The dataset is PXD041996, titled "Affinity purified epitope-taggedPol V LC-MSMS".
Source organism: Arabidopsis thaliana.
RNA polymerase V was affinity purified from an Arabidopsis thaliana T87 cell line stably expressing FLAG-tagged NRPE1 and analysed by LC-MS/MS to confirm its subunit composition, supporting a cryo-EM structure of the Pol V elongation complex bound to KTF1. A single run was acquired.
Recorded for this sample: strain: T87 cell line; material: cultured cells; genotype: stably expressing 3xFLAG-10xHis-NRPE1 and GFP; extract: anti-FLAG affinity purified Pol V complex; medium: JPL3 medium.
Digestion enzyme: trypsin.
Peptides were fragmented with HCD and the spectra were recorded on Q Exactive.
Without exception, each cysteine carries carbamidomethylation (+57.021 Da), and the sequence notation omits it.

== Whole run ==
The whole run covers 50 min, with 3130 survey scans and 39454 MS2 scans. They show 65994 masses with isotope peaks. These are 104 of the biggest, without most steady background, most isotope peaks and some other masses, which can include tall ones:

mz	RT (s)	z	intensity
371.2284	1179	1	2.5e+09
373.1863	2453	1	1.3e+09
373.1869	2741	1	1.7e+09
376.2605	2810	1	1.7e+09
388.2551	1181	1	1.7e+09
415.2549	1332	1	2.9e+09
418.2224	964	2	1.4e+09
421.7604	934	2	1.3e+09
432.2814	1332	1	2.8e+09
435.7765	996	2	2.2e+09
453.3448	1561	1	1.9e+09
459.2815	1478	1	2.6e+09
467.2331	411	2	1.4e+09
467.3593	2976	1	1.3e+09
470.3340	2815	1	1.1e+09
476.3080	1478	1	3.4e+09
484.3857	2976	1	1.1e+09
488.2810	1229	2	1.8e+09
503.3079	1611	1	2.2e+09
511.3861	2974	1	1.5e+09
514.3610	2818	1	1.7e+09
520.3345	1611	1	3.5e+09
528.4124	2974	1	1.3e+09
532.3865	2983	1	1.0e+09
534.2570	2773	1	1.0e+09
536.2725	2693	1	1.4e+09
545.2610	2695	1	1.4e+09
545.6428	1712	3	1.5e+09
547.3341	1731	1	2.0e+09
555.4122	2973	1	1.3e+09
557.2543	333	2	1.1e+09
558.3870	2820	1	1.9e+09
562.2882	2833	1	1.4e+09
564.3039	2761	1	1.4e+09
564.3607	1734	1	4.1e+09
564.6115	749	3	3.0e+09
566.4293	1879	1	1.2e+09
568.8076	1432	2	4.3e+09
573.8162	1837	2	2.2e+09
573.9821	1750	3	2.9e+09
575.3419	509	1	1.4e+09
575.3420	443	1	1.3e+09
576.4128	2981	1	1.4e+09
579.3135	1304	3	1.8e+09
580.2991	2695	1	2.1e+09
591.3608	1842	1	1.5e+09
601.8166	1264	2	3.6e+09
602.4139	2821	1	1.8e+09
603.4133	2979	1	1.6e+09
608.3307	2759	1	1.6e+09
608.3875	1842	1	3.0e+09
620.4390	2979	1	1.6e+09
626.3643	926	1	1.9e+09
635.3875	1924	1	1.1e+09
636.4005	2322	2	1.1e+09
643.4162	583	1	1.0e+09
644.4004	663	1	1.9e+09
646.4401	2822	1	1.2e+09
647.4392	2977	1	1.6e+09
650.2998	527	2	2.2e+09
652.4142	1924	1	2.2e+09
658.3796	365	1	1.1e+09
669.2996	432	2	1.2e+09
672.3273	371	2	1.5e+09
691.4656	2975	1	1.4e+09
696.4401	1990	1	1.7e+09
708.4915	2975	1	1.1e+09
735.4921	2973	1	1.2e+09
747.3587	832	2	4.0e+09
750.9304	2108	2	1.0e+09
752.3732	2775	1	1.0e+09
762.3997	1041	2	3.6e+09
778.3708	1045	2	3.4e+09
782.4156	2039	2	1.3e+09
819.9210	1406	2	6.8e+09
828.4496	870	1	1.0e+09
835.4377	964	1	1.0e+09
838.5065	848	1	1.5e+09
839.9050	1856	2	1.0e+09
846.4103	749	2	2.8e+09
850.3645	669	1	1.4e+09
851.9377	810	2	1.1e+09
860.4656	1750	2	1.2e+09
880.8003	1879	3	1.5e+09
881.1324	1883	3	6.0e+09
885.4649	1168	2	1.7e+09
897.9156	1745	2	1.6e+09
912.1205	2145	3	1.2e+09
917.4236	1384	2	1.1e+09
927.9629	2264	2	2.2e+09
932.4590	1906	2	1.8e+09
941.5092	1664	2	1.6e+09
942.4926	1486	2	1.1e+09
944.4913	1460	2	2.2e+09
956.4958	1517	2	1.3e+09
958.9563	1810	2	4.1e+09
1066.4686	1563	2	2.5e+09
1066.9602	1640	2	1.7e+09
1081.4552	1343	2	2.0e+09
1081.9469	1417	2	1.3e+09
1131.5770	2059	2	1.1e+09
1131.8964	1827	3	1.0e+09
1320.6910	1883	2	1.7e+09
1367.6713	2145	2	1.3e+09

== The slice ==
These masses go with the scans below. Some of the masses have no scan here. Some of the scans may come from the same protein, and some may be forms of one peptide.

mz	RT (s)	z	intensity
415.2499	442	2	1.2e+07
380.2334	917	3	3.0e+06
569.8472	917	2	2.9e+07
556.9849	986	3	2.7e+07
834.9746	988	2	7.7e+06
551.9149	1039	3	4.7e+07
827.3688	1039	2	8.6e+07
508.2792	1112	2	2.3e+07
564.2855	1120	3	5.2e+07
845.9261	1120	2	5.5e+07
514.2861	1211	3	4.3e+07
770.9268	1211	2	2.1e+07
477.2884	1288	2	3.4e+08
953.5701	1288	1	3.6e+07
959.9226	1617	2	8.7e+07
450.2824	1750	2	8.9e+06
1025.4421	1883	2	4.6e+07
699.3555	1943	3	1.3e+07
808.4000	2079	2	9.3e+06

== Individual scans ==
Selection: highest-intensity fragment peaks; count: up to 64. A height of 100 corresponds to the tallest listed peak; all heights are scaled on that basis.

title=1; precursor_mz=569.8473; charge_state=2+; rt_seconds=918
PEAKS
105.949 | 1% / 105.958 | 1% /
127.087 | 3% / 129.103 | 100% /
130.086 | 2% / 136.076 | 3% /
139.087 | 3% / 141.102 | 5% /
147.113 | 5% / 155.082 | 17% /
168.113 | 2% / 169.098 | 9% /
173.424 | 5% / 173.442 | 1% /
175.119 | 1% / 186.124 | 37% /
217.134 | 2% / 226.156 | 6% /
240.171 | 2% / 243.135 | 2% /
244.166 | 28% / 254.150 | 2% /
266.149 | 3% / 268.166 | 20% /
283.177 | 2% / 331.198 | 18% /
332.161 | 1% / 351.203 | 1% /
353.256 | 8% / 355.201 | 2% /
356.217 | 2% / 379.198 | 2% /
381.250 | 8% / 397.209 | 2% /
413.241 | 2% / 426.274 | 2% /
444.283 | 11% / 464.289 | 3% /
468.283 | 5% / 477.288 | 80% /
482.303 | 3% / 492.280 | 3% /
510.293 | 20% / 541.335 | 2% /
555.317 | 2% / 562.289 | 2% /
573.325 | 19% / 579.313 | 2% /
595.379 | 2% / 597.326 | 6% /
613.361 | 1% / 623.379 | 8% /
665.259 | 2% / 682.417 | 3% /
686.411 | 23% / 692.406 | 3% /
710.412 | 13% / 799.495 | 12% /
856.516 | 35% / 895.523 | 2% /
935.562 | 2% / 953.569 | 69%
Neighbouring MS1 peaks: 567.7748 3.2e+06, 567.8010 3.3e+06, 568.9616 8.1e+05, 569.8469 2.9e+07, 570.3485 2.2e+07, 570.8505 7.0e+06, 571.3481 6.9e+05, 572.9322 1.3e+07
Shortlist: {"GKPGLIEISPK": "99%"}
Protein: DNA-directed RNA polymerases II, IV and V subunit 3 (NRPB3, Q39211)
Ions assigned:
129.103,y1-H2O
477.288,y9++
953.569,y9
186.124,b2
856.516,y8
244.166,y2
686.411,y6
510.293,internal-PGLIE
268.166,internal-PGL
573.325,y5
331.198,y3
155.082,internal-PG
799.495,y7
444.283,y4
169.098,b2-NH3
623.379,internal-PGLIEI
381.250,internal-PGLI
226.156,y2-H2O
468.283,y9-H2O++
147.113,y1
127.087,internal-PG-CO
266.149,b3-NH3
243.135,internal-IE
168.113,b2-H2O
555.317,y5-H2O
541.335,y10++
356.217,internal-LIE
130.086,y1-NH3
283.177,b3
413.241,internal-GLIE
935.562,y9-H2O
895.523,b9
426.274,y4-H2O

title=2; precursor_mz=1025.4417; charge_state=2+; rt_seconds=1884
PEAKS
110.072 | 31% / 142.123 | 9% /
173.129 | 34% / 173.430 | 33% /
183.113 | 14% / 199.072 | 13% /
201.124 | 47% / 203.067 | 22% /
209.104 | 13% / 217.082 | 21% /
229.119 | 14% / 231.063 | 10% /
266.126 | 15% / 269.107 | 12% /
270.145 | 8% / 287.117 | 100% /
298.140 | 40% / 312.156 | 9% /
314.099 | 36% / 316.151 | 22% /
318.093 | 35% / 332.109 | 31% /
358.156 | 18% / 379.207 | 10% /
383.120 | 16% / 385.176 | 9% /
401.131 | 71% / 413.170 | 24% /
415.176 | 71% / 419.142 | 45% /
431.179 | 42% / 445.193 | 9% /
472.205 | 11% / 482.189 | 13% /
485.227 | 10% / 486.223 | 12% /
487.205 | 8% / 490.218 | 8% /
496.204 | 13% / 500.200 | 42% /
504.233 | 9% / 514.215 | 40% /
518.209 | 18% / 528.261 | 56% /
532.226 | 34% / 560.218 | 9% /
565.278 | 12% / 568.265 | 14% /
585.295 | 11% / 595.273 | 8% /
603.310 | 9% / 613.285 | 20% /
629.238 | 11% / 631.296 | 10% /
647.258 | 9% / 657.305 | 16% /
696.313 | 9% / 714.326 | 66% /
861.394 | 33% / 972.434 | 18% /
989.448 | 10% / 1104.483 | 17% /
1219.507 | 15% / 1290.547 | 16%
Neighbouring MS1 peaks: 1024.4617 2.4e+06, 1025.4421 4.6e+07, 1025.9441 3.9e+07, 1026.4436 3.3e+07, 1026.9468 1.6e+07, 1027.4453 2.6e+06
Shortlist: {"LSDDTVEADDQFGELGAHM": "99%"}
Protein: DNA-directed RNA polymerases II, IV and V subunit 3 (NRPB3, Q39211)
Ions assigned:
287.117,y2
415.176,y4
714.326,y7
528.261,y5
201.124,b2
419.142,internal-SDDT
431.179,b4
514.215,b5-H2O
298.140,b3-H2O
314.099,internal-DDT-H2O
318.093,internal-SDD
173.129,a2
532.226,b5
861.394,y8
332.109,internal-DDT
110.072,immonium H
413.170,b4-H2O
203.067,internal-SD
316.151,b3
217.082,internal-DT
613.285,b6-H2O
972.434,y9-NH3
358.156,y3
1104.483,y10
1290.547,y12
657.305,y6
1219.507,y11
266.126,internal-GAH
229.119,internal-VE
183.113,b2-H2O
199.072,internal-DT-H2O
209.104,internal-AH
269.107,y2-H2O
486.223,y9-H2O++
989.448,y9
231.063,internal-DD
631.296,b6
379.207,internal-LGAH
504.233,a5
696.313,y7-H2O
445.193,internal-DTVE

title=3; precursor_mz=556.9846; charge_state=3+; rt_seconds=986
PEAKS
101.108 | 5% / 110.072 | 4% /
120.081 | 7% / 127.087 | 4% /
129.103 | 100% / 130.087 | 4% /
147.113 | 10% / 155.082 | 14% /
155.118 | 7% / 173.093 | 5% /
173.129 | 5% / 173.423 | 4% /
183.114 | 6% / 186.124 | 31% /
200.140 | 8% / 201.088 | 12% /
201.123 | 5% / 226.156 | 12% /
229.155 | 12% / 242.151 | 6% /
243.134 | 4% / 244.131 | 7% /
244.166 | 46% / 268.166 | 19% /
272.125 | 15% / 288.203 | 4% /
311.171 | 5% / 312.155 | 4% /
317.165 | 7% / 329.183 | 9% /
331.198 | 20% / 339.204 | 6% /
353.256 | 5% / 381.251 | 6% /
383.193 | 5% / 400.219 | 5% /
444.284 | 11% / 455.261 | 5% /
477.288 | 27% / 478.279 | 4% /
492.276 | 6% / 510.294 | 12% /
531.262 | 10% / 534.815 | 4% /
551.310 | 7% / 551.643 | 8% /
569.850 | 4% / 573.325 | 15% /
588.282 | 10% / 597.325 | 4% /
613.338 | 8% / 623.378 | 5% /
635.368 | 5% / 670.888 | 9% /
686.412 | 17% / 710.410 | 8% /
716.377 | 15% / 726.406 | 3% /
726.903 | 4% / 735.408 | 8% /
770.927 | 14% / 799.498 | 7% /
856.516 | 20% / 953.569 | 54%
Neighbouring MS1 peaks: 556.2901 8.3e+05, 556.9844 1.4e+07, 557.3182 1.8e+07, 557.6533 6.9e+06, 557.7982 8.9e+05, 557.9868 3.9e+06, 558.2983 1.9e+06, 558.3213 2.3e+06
Compared with scan 1, this peptide measures about 530.25 Da heavier. The peaks in common include scan 1's y3, y4, y5, y6, y7, y8, y9 and y9++. Shifted by that mass: scan 1's b2 to 716.377 (b7 here).
Shortlist: {"KAEAMGKPGLIEISPK": "99%"}
Protein: DNA-directed RNA polymerases II, IV and V subunit 3 (NRPB3, Q39211)
Ions assigned:
129.103,y1-H2O
953.569,y9
244.166,y2
186.124,internal-GK
477.288,y9++
856.516,y8
331.198,y3
268.166,internal-PGL
686.412,y6
573.325,y5
716.377,b7
272.125,internal-AEA
155.082,internal-PG
770.927,y15++
201.088,internal-AE
226.156,y2-H2O
510.294,internal-PGLIE
444.284,y4
531.262,b5
147.113,y1
588.282,b6
329.183,b3
670.888,y13++
735.408,y14++
551.643,prec-NH3+++ 13C
200.140,b2
613.338,b12++
317.165,internal-MGK
551.310,prec-NH3+++
799.498,y7
183.114,b2-NH3
381.251,internal-PGLI
492.276,b10++
101.108,a1
383.193,b4-NH3
400.219,b4
623.378,internal-PGLIEI
173.129,internal-IS-CO
311.171,b3-H2O
173.093,internal-AE-CO
201.123,internal-IS
635.368,y12++
127.087,internal-PG-CO
130.087,y1-NH3
726.903,y14-H2O++ 13C
243.134,internal-IE
569.850,y11++
312.155,b3-NH3
726.406,y14-H2O++

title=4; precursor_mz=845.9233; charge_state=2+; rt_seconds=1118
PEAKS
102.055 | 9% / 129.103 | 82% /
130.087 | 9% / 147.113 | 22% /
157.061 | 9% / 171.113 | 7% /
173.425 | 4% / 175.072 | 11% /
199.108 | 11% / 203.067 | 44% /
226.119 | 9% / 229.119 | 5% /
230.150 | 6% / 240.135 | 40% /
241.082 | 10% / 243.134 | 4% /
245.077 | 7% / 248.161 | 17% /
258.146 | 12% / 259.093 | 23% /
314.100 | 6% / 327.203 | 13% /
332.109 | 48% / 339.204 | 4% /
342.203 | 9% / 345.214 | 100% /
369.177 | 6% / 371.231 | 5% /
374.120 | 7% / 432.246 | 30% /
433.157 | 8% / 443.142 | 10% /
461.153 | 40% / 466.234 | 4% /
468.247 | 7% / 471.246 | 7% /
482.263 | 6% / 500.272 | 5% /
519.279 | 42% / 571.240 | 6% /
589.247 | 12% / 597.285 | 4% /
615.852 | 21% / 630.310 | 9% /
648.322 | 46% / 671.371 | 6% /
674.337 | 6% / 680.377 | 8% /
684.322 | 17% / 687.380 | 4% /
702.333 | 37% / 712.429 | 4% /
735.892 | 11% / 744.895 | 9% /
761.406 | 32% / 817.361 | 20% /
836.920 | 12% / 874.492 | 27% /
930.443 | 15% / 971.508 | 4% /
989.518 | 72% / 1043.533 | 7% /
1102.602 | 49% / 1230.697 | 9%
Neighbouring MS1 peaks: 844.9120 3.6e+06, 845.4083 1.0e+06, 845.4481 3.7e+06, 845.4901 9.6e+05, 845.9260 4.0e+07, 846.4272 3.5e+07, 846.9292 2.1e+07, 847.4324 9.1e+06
Shortlist: {"SDEEKIDLIESSPTK": "99%"}
Protein: DNA-directed RNA polymerases II, IV and V subunit 3 (NRPB3, Q39211)
Ions assigned:
345.214,y3
129.103,y1-H2O
989.518,y9
1102.602,y10
332.109,b3
648.322,y6
203.067,b2
519.279,y5
461.153,b4
240.135,internal-EK-H2O
702.333,b6
761.406,y7
432.246,y4
874.492,y8
259.093,internal-EE
147.113,y1
615.852,y11++
817.361,b7
248.161,y2
684.322,b6-H2O
930.443,b8
327.203,y3-H2O
258.146,internal-EK
589.247,b5
836.920,prec-H2O++
735.892,y13-H2O++
175.072,a2
199.108,internal-PT
241.082,internal-EE-H2O
443.142,b4-H2O
102.055,immonium E
130.087,y1-NH3
630.310,b11++
1230.697,y11
744.895,y13++
342.203,internal-IDL
680.377,y12++
433.157,a4
245.077,internal-DE
171.113,internal-PT-CO
374.120,internal-DEE
471.246,internal-DLIE
1043.533,b9
314.100,b3-H2O
671.371,y12-H2O++
674.337,a6
571.240,b5-H2O
230.150,y2-H2O
229.119,internal-ID
500.272,internal-EEKI
371.231,internal-EKI
243.134,internal-IE
971.508,y9-H2O

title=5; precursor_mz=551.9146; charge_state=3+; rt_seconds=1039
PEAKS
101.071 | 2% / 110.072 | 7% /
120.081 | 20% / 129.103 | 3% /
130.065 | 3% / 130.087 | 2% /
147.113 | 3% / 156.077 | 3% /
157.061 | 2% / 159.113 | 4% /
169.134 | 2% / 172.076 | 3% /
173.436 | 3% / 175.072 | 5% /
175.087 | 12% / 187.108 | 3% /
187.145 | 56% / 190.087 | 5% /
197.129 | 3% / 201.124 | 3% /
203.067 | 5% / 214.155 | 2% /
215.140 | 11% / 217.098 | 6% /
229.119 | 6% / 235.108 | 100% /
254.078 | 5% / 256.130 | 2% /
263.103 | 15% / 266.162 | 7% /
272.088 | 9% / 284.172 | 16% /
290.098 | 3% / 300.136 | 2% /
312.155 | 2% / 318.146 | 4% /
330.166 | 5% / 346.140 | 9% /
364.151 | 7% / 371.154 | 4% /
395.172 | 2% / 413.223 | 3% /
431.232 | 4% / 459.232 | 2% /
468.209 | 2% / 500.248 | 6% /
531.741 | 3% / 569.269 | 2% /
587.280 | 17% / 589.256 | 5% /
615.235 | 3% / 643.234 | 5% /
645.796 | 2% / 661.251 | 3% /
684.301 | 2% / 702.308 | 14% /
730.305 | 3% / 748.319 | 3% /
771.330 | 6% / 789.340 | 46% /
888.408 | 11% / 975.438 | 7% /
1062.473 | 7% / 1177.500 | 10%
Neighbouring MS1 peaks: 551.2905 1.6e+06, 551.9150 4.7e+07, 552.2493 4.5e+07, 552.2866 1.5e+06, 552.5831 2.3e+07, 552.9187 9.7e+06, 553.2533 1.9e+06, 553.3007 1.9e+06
Shortlist: {"DFTIDSSVSDSSEHK": "99%"}
Protein: DNA-directed RNA polymerases II, IV and V subunit 3 (NRPB3, Q39211)
Ions assigned:
235.108,a2
187.145,internal-TI-CO
789.340,y7
120.081,immonium F
587.280,y5
284.172,y2
263.103,b2
702.308,y6
215.140,internal-TI
888.408,y8
1177.500,y11
272.088,internal-DSS-H2O
346.140,b3-H2O
975.438,y9
110.072,immonium H
1062.473,y10
266.162,y2-H2O
364.151,b3
771.330,y7-H2O
500.248,y4
229.119,internal-ID
203.067,internal-DS
330.166,internal-TID
589.256,y11++
175.072,internal-SS
159.113,internal-SV-CO
748.319,b7-H2O
201.124,internal-ID-CO
129.103,y1-H2O
147.113,y1
197.129,internal-TI-H2O
187.108,internal-SV
531.741,y10++
290.098,internal-DSS
312.155,internal-TID-H2O
569.269,y5-H2O
395.172,y7++
684.301,y6-H2O
130.087,y1-NH3
157.061,internal-SS-H2O
645.796,y12++

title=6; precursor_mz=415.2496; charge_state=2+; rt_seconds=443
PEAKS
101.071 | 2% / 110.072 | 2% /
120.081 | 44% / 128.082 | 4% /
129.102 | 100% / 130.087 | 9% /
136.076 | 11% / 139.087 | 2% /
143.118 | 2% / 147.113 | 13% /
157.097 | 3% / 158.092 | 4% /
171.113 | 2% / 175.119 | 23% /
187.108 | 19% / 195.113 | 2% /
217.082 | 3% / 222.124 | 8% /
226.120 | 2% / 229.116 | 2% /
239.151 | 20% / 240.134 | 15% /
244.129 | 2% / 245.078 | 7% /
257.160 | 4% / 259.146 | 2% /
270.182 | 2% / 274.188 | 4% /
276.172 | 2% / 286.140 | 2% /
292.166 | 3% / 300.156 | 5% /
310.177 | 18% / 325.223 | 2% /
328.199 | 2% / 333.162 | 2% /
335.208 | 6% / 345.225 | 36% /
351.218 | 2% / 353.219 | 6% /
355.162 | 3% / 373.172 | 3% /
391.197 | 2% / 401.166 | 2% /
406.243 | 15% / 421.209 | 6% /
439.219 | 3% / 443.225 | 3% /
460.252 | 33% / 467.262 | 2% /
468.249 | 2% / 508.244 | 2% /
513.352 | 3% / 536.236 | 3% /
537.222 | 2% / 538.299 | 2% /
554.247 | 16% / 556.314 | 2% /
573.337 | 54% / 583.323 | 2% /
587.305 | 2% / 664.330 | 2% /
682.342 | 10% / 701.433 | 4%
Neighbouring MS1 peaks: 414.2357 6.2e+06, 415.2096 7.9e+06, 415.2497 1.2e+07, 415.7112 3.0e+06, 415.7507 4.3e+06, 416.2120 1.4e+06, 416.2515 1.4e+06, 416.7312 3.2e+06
Shortlist: {"QKLDAVR": "99%"}
Protein: DNA-directed RNA polymerases II, IV and V subunit 3 (NRPB3, Q39211)
Ions assigned:
573.337,y5
345.225,y3
460.252,y4
175.119,y1
239.151,b2-H2O
406.243,prec-H2O++
240.134,b2-NH3
353.219,b3-NH3
300.156,internal-LDA
158.092,y1-NH3
274.188,y2
701.433,y6
257.160,b2
443.225,y4-NH3
467.262,b4-H2O
101.071,a1
556.314,b5
468.249,b4-NH3
351.218,y6++
286.140,internal-DAV
538.299,b5-H2O
171.113,internal-AV
143.118,internal-AV-CO

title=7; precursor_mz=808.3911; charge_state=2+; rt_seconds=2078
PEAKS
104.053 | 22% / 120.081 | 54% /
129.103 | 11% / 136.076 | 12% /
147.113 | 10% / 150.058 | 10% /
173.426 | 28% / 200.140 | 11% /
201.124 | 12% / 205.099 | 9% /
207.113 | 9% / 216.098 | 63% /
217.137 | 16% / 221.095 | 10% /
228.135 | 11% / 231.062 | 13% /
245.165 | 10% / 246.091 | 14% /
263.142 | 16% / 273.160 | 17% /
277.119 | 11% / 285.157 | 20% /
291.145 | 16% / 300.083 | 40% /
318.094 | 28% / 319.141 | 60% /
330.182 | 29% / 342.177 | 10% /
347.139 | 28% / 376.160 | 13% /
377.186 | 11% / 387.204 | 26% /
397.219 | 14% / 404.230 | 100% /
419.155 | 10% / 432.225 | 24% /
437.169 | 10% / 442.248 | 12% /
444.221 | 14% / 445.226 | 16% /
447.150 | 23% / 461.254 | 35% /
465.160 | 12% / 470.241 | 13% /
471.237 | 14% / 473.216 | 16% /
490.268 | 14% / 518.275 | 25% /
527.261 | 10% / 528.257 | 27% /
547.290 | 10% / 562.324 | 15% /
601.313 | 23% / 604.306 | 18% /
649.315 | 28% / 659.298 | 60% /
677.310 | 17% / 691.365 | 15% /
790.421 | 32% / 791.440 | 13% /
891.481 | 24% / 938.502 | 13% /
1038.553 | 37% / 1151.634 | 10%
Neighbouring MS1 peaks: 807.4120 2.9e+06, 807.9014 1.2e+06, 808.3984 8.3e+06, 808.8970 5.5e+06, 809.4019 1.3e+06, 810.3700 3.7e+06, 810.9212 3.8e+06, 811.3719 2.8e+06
Shortlist: {"DDSFIFTVESTGAVK": "90%"}
Protein: DNA-directed RNA polymerases II, IV and V subunit 3 (NRPB3, Q39211)
Ions assigned:
120.081,immonium F
300.083,b3-H2O
1038.553,y10
318.094,b3
387.204,y8-NH3++
891.481,y9
447.150,b4-H2O
562.324,y6
691.365,y7
231.062,b2
465.160,b4
228.135,internal-GAV
129.103,y1-H2O
437.169,a4
147.113,y1
1151.634,y11

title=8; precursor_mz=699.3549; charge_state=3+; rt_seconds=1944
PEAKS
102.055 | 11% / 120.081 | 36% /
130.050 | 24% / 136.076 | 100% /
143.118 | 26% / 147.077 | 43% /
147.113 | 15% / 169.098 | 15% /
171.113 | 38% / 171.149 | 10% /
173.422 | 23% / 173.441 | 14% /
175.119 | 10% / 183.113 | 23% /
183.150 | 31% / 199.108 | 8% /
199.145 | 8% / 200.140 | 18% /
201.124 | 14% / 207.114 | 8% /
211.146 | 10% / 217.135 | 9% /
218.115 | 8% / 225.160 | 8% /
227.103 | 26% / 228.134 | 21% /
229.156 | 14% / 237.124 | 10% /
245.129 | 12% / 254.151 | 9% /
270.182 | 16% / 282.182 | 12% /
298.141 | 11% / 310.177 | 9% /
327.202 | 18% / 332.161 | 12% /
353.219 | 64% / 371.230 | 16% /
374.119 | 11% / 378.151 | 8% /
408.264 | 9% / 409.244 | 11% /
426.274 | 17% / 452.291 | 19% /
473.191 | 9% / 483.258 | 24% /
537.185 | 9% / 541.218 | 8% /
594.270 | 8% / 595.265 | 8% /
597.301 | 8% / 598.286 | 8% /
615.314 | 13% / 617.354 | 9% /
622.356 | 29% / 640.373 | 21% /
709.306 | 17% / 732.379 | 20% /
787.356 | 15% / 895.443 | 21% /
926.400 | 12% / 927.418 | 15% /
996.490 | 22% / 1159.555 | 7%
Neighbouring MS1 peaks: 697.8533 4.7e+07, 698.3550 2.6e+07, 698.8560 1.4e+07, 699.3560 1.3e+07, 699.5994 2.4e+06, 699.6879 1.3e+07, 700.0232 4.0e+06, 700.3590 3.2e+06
Shortlist: {"QVVVVDPEAYTYDEEVIK": "99%"}
Protein: DNA-directed RNA polymerases II, IV and V subunit 3 (NRPB3, Q39211) (or a close relative)
Ions assigned:
136.076,immonium Y
622.356,b6-H2O
996.490,y8
895.443,y7
228.134,b2
640.373,b6
732.379,y6
327.202,b3
200.140,a2
426.274,b4
147.113,y1
374.119,internal-DEE
409.244,b4-NH3
298.141,internal-PEA
102.055,immonium E
310.177,b3-NH3
617.354,y5
537.185,internal-YDEE
408.264,b4-H2O
473.191,internal-DEEV
1159.555,y9

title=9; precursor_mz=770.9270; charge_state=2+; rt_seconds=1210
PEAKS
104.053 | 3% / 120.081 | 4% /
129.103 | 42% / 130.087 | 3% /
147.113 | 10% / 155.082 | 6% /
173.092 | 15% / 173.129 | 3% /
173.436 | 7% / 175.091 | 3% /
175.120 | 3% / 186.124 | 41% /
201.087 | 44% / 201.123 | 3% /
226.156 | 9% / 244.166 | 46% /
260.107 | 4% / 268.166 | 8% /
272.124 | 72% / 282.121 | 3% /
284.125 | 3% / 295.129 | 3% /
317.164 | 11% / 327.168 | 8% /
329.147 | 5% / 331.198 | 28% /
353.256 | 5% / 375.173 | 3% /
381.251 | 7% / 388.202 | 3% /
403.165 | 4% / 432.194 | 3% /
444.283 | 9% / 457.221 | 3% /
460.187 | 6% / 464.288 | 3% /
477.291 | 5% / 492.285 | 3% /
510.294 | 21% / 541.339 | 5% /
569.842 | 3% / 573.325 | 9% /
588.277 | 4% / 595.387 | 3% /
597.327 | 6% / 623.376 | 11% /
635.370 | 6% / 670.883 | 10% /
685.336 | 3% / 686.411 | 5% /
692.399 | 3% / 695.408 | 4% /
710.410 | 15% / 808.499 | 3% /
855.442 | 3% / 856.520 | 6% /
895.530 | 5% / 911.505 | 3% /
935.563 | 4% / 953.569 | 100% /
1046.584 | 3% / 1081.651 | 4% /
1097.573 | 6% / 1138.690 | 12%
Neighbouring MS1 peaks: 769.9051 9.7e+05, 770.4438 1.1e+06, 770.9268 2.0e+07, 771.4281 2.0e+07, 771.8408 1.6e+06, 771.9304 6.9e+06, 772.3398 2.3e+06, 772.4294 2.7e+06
Compared with scan 3, the neutral mass is about 128.09 Da lighter. Recurring here: that scan's y5, y6, y8, y9, y9++, y11++, y12++ and y13++. Shifted by that mass: scan 3's b3 to 201.087 (b2 here), b4 to 272.124 (b3 here), b5 to 403.165 (b4 here), b6 to 460.187 (b5 here), b7 to 588.277 (b6 here).
Shortlist: {"AEAMGKPGLIEISPK": "99%"}
Protein: DNA-directed RNA polymerases II, IV and V subunit 3 (NRPB3, Q39211)
Ions assigned:
953.569,y9
272.124,b3
244.166,y2
201.087,b2
129.103,y1-H2O
186.124,internal-GK
331.198,y3
510.294,internal-PGLIE
173.092,a2
1138.690,y11
623.376,internal-PGLIEI
317.164,internal-MGK
670.883,y13++
147.113,y1
444.283,y4
226.156,y2-H2O
573.325,y5
268.166,internal-PGL
381.251,internal-PGLI
460.187,b5
1097.573,b11
635.370,y12++
155.082,internal-PG
856.520,y8
686.411,y6
541.339,y10++
477.291,y9++
935.563,y9-H2O
403.165,b4
260.107,internal-AMG
588.277,b6
388.202,internal-AMGK
375.173,a4
569.842,y11++
130.087,y1-NH3
104.053,immonium M
432.194,a5
855.442,b9
201.123,internal-IS
173.129,internal-IS-CO
685.336,b7

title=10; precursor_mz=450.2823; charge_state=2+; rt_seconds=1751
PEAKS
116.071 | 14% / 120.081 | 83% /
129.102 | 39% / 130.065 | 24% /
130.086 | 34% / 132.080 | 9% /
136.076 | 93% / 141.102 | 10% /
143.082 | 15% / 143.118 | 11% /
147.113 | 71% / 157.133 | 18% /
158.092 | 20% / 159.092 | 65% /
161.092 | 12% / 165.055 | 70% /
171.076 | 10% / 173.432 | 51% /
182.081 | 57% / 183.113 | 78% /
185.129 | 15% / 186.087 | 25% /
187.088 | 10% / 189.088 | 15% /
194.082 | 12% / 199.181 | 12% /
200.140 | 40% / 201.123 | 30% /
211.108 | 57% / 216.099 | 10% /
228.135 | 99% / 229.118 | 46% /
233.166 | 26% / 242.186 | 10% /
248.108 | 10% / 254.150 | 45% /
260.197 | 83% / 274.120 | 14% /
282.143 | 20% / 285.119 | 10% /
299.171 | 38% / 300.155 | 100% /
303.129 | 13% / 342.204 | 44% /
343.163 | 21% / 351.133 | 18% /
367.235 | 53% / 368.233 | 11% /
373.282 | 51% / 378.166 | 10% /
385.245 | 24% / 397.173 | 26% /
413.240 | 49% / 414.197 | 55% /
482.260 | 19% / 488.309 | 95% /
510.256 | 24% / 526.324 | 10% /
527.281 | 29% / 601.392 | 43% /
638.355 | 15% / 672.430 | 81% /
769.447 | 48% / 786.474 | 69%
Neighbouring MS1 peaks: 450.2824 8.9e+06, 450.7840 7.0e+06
Shortlist: {"LNAIDLLK": "70%", "LNAIDILK": "30%"}
Protein: DNA-directed RNA polymerases II, IV and V subunit 3 (NRPB3, Q39211) (or a close relative)
Ions assigned (top candidate):
300.155,internal-AID
228.135,b2
488.309,y4
260.197,y2
672.430,y6
147.113,y1
786.474,y7
211.108,b2-NH3
414.197,internal-NAID
373.282,y3
413.240,internal-AIDL
769.447,y7-NH3
342.204,internal-IDL
601.392,y5
200.140,a2
129.102,y1-H2O
299.171,b3
130.086,y1-NH3
527.281,b5
510.256,b5-NH3
282.143,b3-NH3
242.186,y2-H2O

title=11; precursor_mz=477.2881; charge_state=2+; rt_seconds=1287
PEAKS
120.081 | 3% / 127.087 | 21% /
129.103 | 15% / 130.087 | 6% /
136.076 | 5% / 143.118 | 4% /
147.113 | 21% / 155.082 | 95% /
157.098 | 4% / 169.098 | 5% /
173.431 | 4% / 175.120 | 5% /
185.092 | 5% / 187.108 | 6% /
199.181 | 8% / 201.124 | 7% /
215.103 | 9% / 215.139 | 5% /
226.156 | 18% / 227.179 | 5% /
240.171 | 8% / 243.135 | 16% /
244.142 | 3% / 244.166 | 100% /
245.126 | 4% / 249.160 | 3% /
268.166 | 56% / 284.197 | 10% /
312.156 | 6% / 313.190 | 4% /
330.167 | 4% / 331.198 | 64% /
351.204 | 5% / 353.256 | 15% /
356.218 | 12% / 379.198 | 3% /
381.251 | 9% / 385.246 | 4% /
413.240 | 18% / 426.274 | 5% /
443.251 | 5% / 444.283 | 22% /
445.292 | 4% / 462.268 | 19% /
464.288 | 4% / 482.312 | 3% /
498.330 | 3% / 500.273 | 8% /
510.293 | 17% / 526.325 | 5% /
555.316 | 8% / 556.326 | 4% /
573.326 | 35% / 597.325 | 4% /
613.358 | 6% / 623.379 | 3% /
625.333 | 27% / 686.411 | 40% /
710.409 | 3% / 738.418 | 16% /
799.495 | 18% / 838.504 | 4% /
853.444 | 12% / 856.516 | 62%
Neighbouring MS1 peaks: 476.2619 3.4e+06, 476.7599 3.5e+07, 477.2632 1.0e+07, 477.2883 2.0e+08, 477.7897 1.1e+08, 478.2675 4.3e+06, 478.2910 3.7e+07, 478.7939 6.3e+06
Compared with scan 1, this peptide measures about 185.12 Da lighter. The peaks in common include scan 1's y1, y2, y3, y4, y5, y6, y7 and y8. Shifted by that mass: scan 1's b9 to 710.409 (b7 here).
Shortlist: {"PGLIEISPK": "99%"}
Protein: DNA-directed RNA polymerases II, IV and V subunit 3 (NRPB3, Q39211)
Ions assigned:
244.166,y2
155.082,b2
331.198,y3
856.516,y8
268.166,b3
686.411,y6
573.326,y5
444.283,y4
127.087,a2
147.113,y1
226.156,y2-H2O
799.495,y7
413.240,internal-GLIE
510.293,b5
243.135,internal-IE
129.103,y1-H2O
353.256,a4
356.218,internal-LIE
284.197,internal-GLI
381.251,b4
555.316,y5-H2O
240.171,a3
201.124,internal-IS
130.087,y1-NH3
312.156,internal-EIS-H2O
443.251,internal-IEIS
426.274,y4-H2O
215.139,internal-IE-CO
185.092,internal-SP
330.167,internal-EIS
157.098,internal-SP-CO
838.504,y8-H2O
313.190,y3-H2O
623.379,b6
710.409,b7

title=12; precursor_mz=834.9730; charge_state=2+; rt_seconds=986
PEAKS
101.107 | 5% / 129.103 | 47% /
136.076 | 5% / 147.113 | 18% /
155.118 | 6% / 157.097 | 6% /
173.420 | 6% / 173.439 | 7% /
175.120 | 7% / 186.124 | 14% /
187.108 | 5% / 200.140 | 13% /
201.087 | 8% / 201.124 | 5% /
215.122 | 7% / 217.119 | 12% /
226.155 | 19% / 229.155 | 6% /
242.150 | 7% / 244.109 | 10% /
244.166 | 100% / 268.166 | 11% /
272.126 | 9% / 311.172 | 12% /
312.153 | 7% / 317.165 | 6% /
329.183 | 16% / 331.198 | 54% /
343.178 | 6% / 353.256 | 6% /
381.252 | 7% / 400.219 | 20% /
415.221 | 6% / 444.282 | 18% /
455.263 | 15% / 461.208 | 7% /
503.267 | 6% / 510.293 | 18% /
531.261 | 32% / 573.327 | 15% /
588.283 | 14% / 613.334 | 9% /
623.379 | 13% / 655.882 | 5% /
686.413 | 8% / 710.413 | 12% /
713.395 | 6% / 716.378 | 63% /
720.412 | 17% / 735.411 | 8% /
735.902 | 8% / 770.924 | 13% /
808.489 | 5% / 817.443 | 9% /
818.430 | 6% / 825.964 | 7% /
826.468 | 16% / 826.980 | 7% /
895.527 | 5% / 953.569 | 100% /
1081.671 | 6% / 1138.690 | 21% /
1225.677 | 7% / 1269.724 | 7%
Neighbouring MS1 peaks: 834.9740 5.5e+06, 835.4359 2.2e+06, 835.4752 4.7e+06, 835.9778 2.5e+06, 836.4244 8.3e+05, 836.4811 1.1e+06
The same neutral mass as scan 3, in a different charge state and at about the same time. The peaks in common include scan 3's y2, y3, y4, y5, y6, y9, y14++ and y15++.
Shortlist: {"KAEAMGKPGLIEISPK": "99%"}
Protein: DNA-directed RNA polymerases II, IV and V subunit 3 (NRPB3, Q39211)
Ions assigned:
953.569,y9
244.166,y2
716.378,b7
331.198,y3
129.103,y1-H2O
531.261,b5
1138.690,y11
400.219,b4
226.155,y2-H2O
444.282,y4
510.293,internal-PGLIE
147.113,y1
826.468,prec-NH3++
329.183,b3
573.327,y5
186.124,internal-GK
588.283,b6
200.140,b2
623.379,internal-PGLIEI
770.924,y15++
311.172,b3-H2O
268.166,internal-PGL
272.126,internal-AEA
613.334,b12++
686.413,y6
735.411,y14++
201.087,internal-AE
312.153,b3-NH3
381.252,internal-PGLI
825.964,prec-H2O++
1269.724,y12
1225.677,b12
317.165,internal-MGK
503.267,a5
1081.671,y10
713.395,b14++
201.124,internal-IS
101.107,a1

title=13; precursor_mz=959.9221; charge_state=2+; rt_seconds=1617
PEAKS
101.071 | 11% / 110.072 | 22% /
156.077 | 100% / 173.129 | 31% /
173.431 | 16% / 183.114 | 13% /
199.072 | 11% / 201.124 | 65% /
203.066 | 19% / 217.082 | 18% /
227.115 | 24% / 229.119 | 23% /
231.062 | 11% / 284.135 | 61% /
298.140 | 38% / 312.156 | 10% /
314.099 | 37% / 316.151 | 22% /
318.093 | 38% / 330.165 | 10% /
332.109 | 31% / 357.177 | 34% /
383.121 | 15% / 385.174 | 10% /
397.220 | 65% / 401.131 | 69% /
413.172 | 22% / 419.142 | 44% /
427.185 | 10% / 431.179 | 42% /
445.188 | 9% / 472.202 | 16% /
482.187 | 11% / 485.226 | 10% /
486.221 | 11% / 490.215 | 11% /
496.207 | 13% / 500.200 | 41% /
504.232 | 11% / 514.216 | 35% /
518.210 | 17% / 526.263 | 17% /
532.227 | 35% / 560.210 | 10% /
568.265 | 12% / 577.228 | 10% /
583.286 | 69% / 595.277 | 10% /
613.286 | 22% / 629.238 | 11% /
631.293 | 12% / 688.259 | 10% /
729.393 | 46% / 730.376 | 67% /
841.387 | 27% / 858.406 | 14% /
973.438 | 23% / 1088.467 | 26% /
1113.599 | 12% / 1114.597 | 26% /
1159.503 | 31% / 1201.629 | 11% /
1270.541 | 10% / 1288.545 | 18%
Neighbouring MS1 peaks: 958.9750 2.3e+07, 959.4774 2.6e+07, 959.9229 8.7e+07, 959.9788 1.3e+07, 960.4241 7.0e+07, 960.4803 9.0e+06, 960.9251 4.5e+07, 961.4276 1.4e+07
Relative to scan 2, this peptide measures about 131.04 Da lighter. Shared peaks include that scan's b2, b3, b4, b5 and b6. Shifted by that mass: that scan's y2 to 156.077 (y1 here), y3 to 227.115 (y2 here), y4 to 284.135 (y3 here), y5 to 397.220 (y4 here), y6 to 526.263 (y5 here).
Shortlist: {"LSDDTVEADDQFGELGAH": "99%"}
Protein: DNA-directed RNA polymerases II, IV and V subunit 3 (NRPB3, Q39211)
Ions assigned:
156.077,y1
583.286,y6
397.220,y4
201.124,b2
284.135,y3
419.142,internal-SDDT
431.179,b4
318.093,internal-SDD
298.140,b3-H2O
314.099,internal-DDT-H2O
514.216,b5-H2O
532.227,b5
357.177,internal-GELG
173.129,a2
332.109,internal-DDT
1159.503,y11
841.387,y8-NH3
1088.467,y10
227.115,y2
973.438,y9
229.119,internal-VE
413.172,b4-H2O
613.286,b6-H2O
110.072,immonium H
316.151,b3
203.066,internal-SD
1288.545,y12
217.082,internal-DT
526.263,y5
858.406,y8
183.114,b2-H2O
631.293,b6
101.071,immonium Q
504.232,a5
231.062,internal-DD
199.072,internal-DT-H2O
1270.541,y12-H2O
312.156,internal-TVE-H2O
330.165,internal-TVE

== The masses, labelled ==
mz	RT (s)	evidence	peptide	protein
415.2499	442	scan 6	QKLDAVR	NRPB3
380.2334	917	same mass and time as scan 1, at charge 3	GKPGLIEISPK	NRPB3
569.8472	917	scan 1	GKPGLIEISPK	NRPB3
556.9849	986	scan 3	KAEAMGKPGLIEISPK	NRPB3
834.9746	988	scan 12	KAEAMGKPGLIEISPK	NRPB3
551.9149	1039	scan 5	DFTIDSSVSDSSEHK	NRPB3
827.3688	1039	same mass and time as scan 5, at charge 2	DFTIDSSVSDSSEHK	NRPB3
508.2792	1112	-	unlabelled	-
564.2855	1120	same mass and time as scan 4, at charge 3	SDEEKIDLIESSPTK	NRPB3
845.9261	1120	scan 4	SDEEKIDLIESSPTK	NRPB3
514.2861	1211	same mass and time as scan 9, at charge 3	AEAMGKPGLIEISPK	NRPB3
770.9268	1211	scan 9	AEAMGKPGLIEISPK	NRPB3
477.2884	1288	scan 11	PGLIEISPK	NRPB3
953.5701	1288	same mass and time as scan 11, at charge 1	PGLIEISPK	NRPB3
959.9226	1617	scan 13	LSDDTVEADDQFGELGAH	NRPB3
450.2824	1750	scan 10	LNAIDLLK (I or L uncertain)	NRPB3 (or a close relative)
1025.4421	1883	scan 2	LSDDTVEADDQFGELGAHM	NRPB3
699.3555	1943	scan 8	QVVVVDPEAYTYDEEVIK	NRPB3 (or a close relative)
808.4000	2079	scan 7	DDSFIFTVESTGAVK	NRPB3

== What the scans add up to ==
- Scans 1, 2, 3, 4, 5, 6, 7, 8, 9, 10, 11, 12 and 13: 12 peptides of DNA-directed RNA polymerases II, IV and V subunit 3 (NRPB3, Q39211). These scans cover residues 136-150, 205-219, 229-277 and 283-316 of its 319 residues. 2 of the peptides could also come from a close relative.